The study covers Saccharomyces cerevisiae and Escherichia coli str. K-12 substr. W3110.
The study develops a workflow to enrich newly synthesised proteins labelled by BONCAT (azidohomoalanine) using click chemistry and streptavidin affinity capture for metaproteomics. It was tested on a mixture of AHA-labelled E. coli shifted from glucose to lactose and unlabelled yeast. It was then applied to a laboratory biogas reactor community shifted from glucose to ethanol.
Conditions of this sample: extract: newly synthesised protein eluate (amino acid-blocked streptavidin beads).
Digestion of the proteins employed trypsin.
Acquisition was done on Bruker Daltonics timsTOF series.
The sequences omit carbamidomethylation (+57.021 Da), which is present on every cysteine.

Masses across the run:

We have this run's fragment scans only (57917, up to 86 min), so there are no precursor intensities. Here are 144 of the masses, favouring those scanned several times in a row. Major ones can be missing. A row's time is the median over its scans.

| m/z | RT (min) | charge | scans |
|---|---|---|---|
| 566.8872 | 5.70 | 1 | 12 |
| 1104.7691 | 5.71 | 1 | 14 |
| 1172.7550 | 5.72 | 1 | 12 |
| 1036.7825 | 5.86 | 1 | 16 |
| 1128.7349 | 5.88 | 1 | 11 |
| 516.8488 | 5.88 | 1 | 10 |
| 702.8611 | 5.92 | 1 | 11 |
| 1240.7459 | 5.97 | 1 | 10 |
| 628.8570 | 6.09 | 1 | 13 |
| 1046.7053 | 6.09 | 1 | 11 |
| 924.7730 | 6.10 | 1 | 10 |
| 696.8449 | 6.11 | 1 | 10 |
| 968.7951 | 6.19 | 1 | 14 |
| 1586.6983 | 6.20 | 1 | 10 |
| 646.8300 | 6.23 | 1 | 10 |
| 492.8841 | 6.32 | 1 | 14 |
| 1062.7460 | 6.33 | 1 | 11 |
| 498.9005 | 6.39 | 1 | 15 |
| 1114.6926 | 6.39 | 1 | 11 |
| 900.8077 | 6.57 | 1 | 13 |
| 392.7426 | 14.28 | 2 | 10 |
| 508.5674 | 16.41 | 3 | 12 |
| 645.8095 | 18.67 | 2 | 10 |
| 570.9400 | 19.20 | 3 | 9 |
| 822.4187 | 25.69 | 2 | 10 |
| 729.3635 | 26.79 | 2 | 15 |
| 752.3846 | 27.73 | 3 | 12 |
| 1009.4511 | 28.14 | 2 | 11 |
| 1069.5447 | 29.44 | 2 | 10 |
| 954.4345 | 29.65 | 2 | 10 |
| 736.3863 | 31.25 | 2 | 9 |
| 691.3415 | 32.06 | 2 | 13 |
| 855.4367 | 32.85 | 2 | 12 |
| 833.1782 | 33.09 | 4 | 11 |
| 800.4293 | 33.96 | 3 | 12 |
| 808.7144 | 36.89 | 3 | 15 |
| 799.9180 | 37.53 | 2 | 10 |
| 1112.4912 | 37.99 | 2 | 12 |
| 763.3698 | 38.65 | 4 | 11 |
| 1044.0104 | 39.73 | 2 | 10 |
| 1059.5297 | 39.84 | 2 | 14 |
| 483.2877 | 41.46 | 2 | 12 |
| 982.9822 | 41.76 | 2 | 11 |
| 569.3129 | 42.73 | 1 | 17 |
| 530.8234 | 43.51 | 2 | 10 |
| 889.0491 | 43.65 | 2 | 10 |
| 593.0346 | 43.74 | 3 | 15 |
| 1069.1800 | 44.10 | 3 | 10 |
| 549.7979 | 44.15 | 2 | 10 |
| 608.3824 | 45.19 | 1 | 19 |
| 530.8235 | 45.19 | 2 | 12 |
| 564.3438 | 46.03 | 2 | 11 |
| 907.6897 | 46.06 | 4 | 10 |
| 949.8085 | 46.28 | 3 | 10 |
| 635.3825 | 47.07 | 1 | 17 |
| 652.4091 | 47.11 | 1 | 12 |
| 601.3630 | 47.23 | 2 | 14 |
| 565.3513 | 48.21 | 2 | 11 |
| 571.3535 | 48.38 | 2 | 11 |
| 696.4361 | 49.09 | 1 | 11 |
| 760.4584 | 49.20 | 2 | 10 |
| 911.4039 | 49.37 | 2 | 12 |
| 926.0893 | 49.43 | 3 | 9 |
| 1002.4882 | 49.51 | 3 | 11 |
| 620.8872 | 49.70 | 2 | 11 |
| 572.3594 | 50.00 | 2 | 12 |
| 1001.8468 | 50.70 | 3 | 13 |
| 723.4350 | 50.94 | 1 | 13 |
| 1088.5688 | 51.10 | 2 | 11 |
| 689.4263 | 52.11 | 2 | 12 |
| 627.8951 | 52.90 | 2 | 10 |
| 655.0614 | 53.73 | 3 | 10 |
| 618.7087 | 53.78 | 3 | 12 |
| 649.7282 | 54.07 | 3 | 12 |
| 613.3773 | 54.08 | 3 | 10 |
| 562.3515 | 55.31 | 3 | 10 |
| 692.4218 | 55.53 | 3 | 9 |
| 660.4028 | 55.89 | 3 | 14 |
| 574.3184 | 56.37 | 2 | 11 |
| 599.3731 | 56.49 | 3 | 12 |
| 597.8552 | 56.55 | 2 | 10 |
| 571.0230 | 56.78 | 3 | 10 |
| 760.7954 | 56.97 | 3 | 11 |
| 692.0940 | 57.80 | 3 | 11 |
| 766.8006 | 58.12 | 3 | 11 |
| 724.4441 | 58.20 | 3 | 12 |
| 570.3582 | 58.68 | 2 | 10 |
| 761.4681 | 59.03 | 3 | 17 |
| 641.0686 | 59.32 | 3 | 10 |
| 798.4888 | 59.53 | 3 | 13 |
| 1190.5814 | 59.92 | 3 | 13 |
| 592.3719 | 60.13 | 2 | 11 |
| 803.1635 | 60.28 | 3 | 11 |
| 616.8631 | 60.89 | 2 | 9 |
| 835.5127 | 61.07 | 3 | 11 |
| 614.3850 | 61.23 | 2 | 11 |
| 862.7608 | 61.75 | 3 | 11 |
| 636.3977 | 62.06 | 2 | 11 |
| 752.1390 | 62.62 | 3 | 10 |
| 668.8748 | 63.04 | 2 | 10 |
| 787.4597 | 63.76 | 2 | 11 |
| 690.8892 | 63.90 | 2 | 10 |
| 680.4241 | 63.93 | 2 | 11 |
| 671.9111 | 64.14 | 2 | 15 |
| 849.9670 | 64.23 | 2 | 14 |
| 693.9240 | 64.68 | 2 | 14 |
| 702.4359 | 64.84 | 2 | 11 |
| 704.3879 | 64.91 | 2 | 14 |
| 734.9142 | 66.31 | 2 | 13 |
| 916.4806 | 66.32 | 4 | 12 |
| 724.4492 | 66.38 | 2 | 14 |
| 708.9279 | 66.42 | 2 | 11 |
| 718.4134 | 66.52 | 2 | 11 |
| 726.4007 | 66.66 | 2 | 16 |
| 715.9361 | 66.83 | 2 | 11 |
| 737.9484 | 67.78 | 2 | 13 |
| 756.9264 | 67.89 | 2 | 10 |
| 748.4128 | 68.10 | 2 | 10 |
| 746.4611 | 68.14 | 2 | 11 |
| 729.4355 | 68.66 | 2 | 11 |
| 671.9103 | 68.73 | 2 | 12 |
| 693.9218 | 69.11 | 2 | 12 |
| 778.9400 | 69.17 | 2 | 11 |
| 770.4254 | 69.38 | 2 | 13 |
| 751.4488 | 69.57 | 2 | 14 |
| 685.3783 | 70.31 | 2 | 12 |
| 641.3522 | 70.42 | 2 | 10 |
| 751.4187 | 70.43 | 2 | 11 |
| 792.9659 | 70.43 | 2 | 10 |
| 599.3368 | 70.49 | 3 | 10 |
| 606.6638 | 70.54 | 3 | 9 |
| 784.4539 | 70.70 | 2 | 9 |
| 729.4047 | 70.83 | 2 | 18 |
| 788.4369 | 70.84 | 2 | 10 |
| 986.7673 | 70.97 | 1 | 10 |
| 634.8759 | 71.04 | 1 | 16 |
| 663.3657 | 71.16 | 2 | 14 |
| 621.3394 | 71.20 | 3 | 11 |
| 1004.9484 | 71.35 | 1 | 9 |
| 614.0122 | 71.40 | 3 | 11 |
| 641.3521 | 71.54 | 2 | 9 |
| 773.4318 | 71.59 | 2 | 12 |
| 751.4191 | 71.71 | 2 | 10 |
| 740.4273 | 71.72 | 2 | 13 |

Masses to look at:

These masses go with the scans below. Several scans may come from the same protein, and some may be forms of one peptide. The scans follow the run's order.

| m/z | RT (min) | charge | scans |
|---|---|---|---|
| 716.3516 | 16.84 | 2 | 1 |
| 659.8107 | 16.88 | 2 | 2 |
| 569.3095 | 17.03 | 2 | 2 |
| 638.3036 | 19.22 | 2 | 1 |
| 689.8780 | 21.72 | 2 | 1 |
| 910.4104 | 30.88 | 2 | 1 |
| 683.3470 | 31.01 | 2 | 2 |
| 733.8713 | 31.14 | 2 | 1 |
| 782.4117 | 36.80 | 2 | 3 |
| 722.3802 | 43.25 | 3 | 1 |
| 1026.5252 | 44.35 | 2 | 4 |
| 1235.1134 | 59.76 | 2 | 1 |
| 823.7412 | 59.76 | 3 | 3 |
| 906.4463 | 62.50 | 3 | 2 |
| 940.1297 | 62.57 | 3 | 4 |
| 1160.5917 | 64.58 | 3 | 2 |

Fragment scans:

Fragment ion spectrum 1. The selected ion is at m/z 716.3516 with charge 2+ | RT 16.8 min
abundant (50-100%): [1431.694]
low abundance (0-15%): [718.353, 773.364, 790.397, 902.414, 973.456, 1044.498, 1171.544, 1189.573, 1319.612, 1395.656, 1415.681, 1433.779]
Peak annotations:
m/z 773.364: y6-NH3
m/z 790.397: y6
m/z 902.414: y7-NH3
m/z 973.456: y8-NH3
m/z 1044.498: y9-NH3
m/z 1171.544: y10-H2O
m/z 1189.573: y10
m/z 1431.694: p
Interpretation: IEQAAEGLECRR, 60%
Source protein: Alanine racemase, catabolic (dadX, Q8X4I9), if the peptide is right

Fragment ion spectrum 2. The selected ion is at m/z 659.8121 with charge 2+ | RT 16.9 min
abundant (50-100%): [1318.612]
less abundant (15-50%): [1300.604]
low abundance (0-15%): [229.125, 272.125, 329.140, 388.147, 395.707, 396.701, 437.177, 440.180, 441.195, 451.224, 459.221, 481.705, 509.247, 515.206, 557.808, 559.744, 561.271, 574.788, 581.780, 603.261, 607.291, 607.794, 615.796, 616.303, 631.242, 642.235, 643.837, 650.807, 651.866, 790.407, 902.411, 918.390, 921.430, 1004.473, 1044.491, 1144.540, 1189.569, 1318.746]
Peak annotations:
m/z 329.140: b3
m/z 395.707: y6++
m/z 451.224: y7-H2O++
m/z 603.261: y4-NH3
m/z 650.807: p-H2O++
m/z 790.407: y6
m/z 902.411: y7-NH3
m/z 1044.491: y9-NH3
m/z 1189.569: y10
m/z 1318.612: p
Interpretation: EQAAEGLECRR, 50%
Source protein: Alanine racemase, catabolic (dadX, Q8X4I9), if the peptide is right

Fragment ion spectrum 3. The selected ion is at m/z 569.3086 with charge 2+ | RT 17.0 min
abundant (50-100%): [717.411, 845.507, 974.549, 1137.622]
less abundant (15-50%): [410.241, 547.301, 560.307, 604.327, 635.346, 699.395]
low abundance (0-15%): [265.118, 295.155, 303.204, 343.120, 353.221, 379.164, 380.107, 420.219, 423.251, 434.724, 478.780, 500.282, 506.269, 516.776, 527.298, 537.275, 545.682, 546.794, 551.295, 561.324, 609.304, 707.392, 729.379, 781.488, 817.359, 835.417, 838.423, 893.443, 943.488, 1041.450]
Peak annotations:
m/z 265.118: a2
m/z 303.204: y3
m/z 423.251: y8++
m/z 560.307: p-H2O++
m/z 604.327: y6
m/z 699.395: y7-H2O
m/z 717.411: y7
m/z 835.417: b7
m/z 845.507: y8
m/z 974.549: y9
Interpretation: YEKLTAEGVK, 99%
Source protein: Transketolase 1 (tktA, P27302)

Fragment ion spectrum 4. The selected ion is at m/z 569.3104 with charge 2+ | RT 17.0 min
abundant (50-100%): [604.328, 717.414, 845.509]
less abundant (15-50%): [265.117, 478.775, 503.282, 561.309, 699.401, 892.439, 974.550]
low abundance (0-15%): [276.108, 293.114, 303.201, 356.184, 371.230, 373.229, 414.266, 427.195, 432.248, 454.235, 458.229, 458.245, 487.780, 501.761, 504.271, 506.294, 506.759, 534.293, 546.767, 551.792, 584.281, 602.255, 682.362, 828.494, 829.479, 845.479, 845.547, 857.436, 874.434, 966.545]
Same precursor as scan 3 and at about the same time. Recurring here: that scan's y3, y6, y7, y8 and y9.
Peak annotations:
m/z 265.117: a2
m/z 293.114: b2
m/z 303.201: y3
m/z 371.230: internal-EKL
m/z 432.248: y4
m/z 478.775: y9-H2O++
m/z 487.780: y9++
m/z 503.282: y5
m/z 506.294: a4
m/z 534.293: b4
m/z 604.328: y6
m/z 699.401: y7-H2O
m/z 717.414: y7
m/z 845.509: y8
m/z 874.434: b8-H2O
m/z 892.439: b8
m/z 974.550: y9
Interpretation: YEKLTAEGVK, 99%
Source protein: Transketolase 1 (tktA, P27302)

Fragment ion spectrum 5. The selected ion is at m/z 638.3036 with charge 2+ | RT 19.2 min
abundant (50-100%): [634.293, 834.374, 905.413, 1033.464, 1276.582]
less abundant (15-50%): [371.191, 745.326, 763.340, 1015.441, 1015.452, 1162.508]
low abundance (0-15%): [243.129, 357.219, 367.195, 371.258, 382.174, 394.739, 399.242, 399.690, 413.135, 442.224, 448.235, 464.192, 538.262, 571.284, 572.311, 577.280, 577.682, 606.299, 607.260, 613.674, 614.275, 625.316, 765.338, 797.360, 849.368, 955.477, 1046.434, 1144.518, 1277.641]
Peak annotations:
m/z 243.129: b2
m/z 371.191: b3
m/z 382.174: y6++
m/z 442.224: b4
m/z 464.192: y3
m/z 577.280: y4
m/z 634.293: y5
m/z 745.326: y6-H2O
m/z 763.340: y6
m/z 834.374: y7
m/z 905.413: y8
m/z 1015.452: y9-H2O
m/z 1033.464: y9
m/z 1144.518: y10-H2O
m/z 1162.508: y10
Interpretation: IEQAAEGLECR, 99%
Source protein: Alanine racemase, catabolic (dadX, Q8X4I9)

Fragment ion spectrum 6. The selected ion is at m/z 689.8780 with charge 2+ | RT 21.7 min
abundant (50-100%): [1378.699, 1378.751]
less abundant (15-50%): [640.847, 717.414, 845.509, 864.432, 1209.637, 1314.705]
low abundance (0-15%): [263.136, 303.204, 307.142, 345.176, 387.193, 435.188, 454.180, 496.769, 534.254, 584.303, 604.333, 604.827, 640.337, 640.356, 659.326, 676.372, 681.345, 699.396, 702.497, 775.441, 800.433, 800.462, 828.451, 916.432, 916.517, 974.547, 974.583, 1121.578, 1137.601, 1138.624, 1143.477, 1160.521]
Compared with scan 4, this peptide measures about 241.14 Da heavier. The peaks in common include that scan's y3, y6, y7, y8 and y9. Moved by the same mass: that scan's b2 to 534.254 (b5 here), b4 to 775.441 (b7 here).
Peak annotations:
m/z 303.204: y3
m/z 435.188: internal-AAYE
m/z 534.254: b5
m/z 604.333: y6
m/z 604.827: y11++
m/z 640.356: y12++
m/z 699.396: y7-H2O
m/z 717.414: y7
m/z 775.441: b7
m/z 845.509: y8
m/z 974.547: y9
m/z 1137.601: y10
m/z 1378.751: p
Interpretation: VAAYEKLTAEGVK, 99%
Source protein: Transketolase 1 (tktA, P27302)

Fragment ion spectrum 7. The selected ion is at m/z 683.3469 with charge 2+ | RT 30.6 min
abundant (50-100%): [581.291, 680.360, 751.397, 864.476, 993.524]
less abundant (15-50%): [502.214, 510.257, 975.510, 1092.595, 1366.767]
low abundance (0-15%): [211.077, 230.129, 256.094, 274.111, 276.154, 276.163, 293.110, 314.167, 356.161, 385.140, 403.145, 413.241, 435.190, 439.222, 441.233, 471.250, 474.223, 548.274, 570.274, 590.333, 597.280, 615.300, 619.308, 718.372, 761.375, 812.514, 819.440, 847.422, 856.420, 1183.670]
Peak annotations:
m/z 256.094: b3-H2O
m/z 276.154: y2
m/z 293.110: internal-YE
m/z 413.241: internal-VELA
m/z 435.190: internal-AAYE
m/z 439.222: y3
m/z 502.214: b5
m/z 510.257: y4
m/z 581.291: y5
m/z 597.280: b6-H2O
m/z 615.300: b6
m/z 680.360: y6
m/z 751.397: y7
m/z 864.476: y8
m/z 975.510: y9-H2O
m/z 993.524: y9
m/z 1092.595: y10
Interpretation: GSEVELAVAAYEK, 99%
Source protein: Transketolase 1 (tktA, P27302)

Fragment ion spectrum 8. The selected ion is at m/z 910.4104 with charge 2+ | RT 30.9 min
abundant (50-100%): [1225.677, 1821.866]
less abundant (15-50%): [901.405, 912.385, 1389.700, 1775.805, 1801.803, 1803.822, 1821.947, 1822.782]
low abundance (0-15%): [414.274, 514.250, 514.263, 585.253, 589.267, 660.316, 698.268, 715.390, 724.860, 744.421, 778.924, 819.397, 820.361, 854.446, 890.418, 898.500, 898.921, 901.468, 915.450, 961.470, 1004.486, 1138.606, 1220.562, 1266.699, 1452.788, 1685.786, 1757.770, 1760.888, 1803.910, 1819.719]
Peak annotations: none
Interpretation: no reliable match

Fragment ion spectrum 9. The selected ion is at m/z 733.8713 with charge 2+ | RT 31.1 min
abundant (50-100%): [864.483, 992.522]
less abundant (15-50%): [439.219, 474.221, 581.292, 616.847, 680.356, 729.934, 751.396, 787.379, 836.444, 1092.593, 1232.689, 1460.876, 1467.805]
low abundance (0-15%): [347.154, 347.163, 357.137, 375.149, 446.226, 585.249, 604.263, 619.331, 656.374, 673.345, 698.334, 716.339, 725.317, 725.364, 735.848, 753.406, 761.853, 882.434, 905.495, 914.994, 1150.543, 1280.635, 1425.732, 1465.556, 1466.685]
Compared with scan 7, the neutral mass is about 101.05 Da heavier. Shared peaks include that scan's y3, y5, y6, y7, y8 and y10. Shifted by that mass: that scan's b6 to 716.339 (b7 here).
Peak annotations:
m/z 347.154: a4
m/z 357.137: b4-H2O
m/z 375.149: b4
m/z 439.219: y3
m/z 446.226: a5
m/z 474.221: b5
m/z 581.292: y5
m/z 585.249: b6-H2O
m/z 680.356: y6
m/z 698.334: b7-H2O
m/z 716.339: b7
m/z 725.364: p-NH3++
m/z 751.396: y7
m/z 787.379: b8
m/z 864.483: y8
m/z 1092.593: y10
Interpretation: TGSEVELAVAAYEK, 99%
Source protein: Transketolase 1 (tktA, P27302)

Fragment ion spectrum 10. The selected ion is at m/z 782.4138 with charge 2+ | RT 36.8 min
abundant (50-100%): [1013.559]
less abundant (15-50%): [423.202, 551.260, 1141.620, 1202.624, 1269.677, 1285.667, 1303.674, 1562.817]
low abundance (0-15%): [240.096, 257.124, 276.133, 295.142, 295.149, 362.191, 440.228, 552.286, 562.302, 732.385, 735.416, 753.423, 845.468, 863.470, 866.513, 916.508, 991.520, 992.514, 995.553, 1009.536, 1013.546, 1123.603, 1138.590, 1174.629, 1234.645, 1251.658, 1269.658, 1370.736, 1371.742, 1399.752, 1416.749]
Peak annotations:
m/z 276.133: b2
m/z 423.202: b3
m/z 562.302: y9-H2O++
m/z 1123.603: y9-H2O
m/z 1141.620: y9
m/z 1399.752: y11-NH3
m/z 1416.749: y11
Interpretation: FQFVRLPSMWPR, 55% / VFLGTDSAPHARHR, 15%
The evidence is split between these peptides.
Source protein: Maintenance of mitochondrial morphology protein 1 (MMM1, P41800, Saccharomyces cerevisiae), if the peptide is right

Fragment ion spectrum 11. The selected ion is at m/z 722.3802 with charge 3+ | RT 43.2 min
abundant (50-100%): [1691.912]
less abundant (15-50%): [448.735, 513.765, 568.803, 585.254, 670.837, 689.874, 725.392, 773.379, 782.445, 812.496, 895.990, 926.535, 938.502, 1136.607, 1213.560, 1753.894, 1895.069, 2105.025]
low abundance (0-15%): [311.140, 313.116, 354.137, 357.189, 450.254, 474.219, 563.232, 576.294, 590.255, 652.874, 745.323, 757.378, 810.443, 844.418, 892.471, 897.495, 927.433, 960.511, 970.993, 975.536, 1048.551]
Peak annotations:
m/z 474.219: b5
m/z 585.254: b6-H2O
m/z 689.874: y13++
m/z 725.392: y14++
m/z 895.990: y17++
m/z 960.511: y18++
m/z 1691.912: y16
Interpretation: TGSEVELAVAAYEKLTAEGVK, 85%
Source protein: Transketolase 1 (tktA, P27302)

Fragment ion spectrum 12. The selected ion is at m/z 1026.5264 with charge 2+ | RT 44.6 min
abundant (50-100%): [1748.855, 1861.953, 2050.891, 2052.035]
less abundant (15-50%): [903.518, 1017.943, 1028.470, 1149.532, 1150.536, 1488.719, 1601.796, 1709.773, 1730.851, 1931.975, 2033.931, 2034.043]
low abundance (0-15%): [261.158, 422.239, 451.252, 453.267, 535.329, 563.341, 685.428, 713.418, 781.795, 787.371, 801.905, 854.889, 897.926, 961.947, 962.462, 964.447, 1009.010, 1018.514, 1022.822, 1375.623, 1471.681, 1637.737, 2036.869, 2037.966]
Peak annotations:
m/z 451.252: y4
m/z 453.267: internal-PELI
m/z 713.418: internal-PELIFI
m/z 903.518: y8
m/z 964.447: b9
m/z 1149.532: b11
m/z 1150.536: b11 isotope
m/z 1375.623: b13
m/z 1471.681: b14-NH3
m/z 1488.719: b14
m/z 1601.796: b15
m/z 1730.851: b16-H2O
m/z 1748.855: b16
m/z 1861.953: b17
m/z 2052.035: p
Interpretation: GGYVLKDCAGQPELIFIAT, 90%
Source protein: Transketolase 1 (tktA, P27302)

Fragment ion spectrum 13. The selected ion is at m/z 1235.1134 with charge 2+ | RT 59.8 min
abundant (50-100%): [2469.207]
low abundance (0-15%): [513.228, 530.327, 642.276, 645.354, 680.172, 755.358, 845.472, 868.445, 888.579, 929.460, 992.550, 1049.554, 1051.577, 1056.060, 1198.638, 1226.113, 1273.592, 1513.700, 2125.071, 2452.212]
Peak annotations:
m/z 513.228: b6
m/z 530.327: y5
m/z 642.276: b7
m/z 645.354: y6
m/z 755.358: b8
m/z 845.472: y8
m/z 868.445: b9
m/z 992.550: y9
m/z 1049.554: y10
m/z 1226.113: p-H2O++
m/z 1273.592: b12
m/z 2125.071: y19
m/z 2469.207: p
Interpretation: GESAPAELLFEEFGFTVDNVVAK, 99%
Source protein: Transketolase 1 (tktA, P27302)

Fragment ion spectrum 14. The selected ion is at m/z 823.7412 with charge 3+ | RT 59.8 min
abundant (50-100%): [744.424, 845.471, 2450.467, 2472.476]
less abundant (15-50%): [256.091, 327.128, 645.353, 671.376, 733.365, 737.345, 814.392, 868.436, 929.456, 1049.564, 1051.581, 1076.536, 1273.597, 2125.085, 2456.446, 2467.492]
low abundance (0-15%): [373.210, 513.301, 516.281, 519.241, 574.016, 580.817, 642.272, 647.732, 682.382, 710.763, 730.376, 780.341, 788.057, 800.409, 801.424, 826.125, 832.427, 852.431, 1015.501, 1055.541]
Same neutral mass as scan 13, in a different charge state and at about the same time. Recurring here: that scan's b7, b9, b12, y6, y8, y10 and y19.
Peak annotations:
m/z 256.091: b3-H2O
m/z 327.128: b4-H2O
m/z 513.301: y5-NH3
m/z 516.281: y10-H2O++
m/z 519.241: internal-LFEE
m/z 642.272: b7
m/z 645.353: y6
m/z 671.376: internal-PAELLF
m/z 737.345: b8-H2O
m/z 744.424: y7
m/z 845.471: y8
m/z 868.436: b9
m/z 1015.501: b10
m/z 1049.564: y10
m/z 1273.597: b12
m/z 2125.085: y19
Interpretation: GESAPAELLFEEFGFTVDNVVAK, 90%
Source protein: Transketolase 1 (tktA, P27302)

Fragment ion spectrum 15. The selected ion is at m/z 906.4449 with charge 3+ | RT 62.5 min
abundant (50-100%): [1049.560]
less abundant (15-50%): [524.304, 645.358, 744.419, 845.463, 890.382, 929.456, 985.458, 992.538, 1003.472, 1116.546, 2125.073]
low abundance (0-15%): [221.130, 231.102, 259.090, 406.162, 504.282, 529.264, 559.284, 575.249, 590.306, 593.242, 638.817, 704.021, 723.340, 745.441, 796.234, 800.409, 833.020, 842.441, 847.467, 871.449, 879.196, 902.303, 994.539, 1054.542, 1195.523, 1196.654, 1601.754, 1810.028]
Against scan 13, this peptide measures about 248.10 Da heavier. Recurring here: scan 13's y6, y8, y9, y10 and y19. Moved by the same mass: scan 13's b7 to 890.382 (b9 here), b8 to 1003.472 (b10 here), b9 to 1116.546 (b11 here).
Peak annotations:
m/z 221.130: a2
m/z 259.090: internal-EE
m/z 406.162: internal-FEE
m/z 524.304: internal-PAELL
m/z 575.249: b6-H2O
m/z 590.306: y11-NH3++
m/z 593.242: b6
m/z 645.358: y6
m/z 744.419: y7
m/z 845.463: y8
m/z 890.382: b9
m/z 985.458: b10-H2O
m/z 992.538: y9
m/z 1003.472: b10
m/z 1049.560: y10
m/z 1054.542: y19-NH3++
m/z 1116.546: b11
m/z 1196.654: y11
m/z 1601.754: y14
m/z 2125.073: y19
Interpretation: TFGESAPAELLFEEFGFTVDNVVAK, 90%
Source protein: Transketolase 1 (tktA, P27302)

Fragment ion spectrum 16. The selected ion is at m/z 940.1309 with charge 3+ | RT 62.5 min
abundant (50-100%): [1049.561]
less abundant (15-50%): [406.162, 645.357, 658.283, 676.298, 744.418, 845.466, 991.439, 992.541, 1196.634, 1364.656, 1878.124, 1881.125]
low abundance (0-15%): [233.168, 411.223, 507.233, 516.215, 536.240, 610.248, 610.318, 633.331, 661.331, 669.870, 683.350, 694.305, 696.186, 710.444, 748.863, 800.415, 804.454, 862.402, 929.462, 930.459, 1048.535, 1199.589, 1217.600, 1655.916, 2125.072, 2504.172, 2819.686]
Against scan 15, this peptide measures about 101.06 Da heavier. Recurring here: scan 15's y6, y7, y8, y9, y10, y11 and y19. Moved by the same mass: that scan's b6 to 694.305 (b7 here), b9 to 991.439 (b10 here), b11 to 1217.600 (b12 here).
Peak annotations:
m/z 406.162: internal-FEE
m/z 411.223: internal-PAEL
m/z 536.240: b5
m/z 645.357: y6
m/z 676.298: b7-H2O
m/z 694.305: b7
m/z 744.418: y7
m/z 845.466: y8
m/z 862.402: b9
m/z 991.439: b10
m/z 992.541: y9
m/z 1049.561: y10
m/z 1196.634: y11
m/z 1199.589: b12-H2O
m/z 1217.600: b12
m/z 1364.656: b13
m/z 2125.072: y19
Interpretation: TTFGESAPAELLFEEFGFTVDNVVAK, 90%
Source protein: Transketolase 1 (tktA, P27302)

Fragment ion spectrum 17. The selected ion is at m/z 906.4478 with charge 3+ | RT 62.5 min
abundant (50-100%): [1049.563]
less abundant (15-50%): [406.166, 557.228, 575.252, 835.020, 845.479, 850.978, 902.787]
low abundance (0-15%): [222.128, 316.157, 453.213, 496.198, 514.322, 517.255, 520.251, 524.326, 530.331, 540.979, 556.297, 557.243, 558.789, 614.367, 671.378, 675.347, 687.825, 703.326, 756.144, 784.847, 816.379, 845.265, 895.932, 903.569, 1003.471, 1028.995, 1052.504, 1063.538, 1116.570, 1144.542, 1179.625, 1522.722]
The same precursor as scan 15 and at about the same time. The peaks in common include that scan's b10, b11, y8 and y10.
Peak annotations:
m/z 453.213: internal-FGFT
m/z 530.331: y5
m/z 575.252: b6-H2O
m/z 671.378: internal-PAELLF
m/z 845.479: y8
m/z 1003.471: b10
m/z 1049.563: y10
m/z 1116.570: b11
m/z 1179.625: y11-NH3
Interpretation: TFGESAPAELLFEEFGFTVDNVVAK, 60%
Source protein: Transketolase 1 (tktA, P27302), if the peptide is right

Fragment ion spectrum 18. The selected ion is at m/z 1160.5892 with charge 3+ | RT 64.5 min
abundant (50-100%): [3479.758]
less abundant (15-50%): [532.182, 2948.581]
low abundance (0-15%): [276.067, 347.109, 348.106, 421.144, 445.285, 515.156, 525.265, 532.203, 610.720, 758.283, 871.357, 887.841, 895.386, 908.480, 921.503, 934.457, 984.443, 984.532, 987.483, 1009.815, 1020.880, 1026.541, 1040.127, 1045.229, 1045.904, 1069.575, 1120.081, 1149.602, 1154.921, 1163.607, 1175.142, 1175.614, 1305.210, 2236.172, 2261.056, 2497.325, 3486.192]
Peak annotations:
m/z 276.067: b2
m/z 347.109: b3
m/z 515.156: b5-NH3
m/z 532.182: b5
m/z 758.283: b7
m/z 871.357: b8
m/z 984.443: b9
m/z 1045.229: y30+++
m/z 1154.921: p-NH3+++
m/z 1175.142: y23++
m/z 1305.210: y25++
m/z 2236.172: y22
m/z 2948.581: y28
m/z 3479.758: p
Interpretation: DCAGQPELIFIATGSEVELAVAAYEKLTAEGVK, 90%
Source protein: Transketolase 1 (tktA, P27302)

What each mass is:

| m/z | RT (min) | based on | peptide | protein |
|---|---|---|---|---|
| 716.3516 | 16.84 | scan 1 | IEQAAEGLECRR (uncertain) | dadX, if the peptide is right |
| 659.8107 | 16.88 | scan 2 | EQAAEGLECRR (only a guess) | dadX, if the peptide is right |
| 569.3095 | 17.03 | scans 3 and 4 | YEKLTAEGVK | tktA |
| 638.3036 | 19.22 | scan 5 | IEQAAEGLECR | dadX |
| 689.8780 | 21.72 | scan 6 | VAAYEKLTAEGVK | tktA |
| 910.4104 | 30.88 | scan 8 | unknown | - |
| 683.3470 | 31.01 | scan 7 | GSEVELAVAAYEK | tktA |
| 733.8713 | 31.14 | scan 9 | TGSEVELAVAAYEK | tktA |
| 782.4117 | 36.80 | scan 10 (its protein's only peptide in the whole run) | FQFVRLPSMWPR (uncertain) | MMM1, if the peptide is right (rests on one peptide) |
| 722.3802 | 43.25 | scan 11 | TGSEVELAVAAYEKLTAEGVK | tktA |
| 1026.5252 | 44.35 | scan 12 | GGYVLKDCAGQPELIFIAT | tktA |
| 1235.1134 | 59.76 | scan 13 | GESAPAELLFEEFGFTVDNVVAK | tktA |
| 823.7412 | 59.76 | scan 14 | GESAPAELLFEEFGFTVDNVVAK | tktA |
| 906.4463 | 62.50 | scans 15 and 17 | TFGESAPAELLFEEFGFTVDNVVAK | tktA |
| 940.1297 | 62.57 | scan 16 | TTFGESAPAELLFEEFGFTVDNVVAK | tktA |
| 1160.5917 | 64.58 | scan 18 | DCAGQPELIFIATGSEVELAVAAYEKLTAEGVK | tktA |

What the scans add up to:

- Scans 3, 4, 6, 7, 9, 11, 12, 13, 14, 15, 16 and 18: 10 peptides of Transketolase 1 (tktA, P27302). These scans cover residues 539-577 and 633-658 of its 663 residues. Scan 17 may belong here too.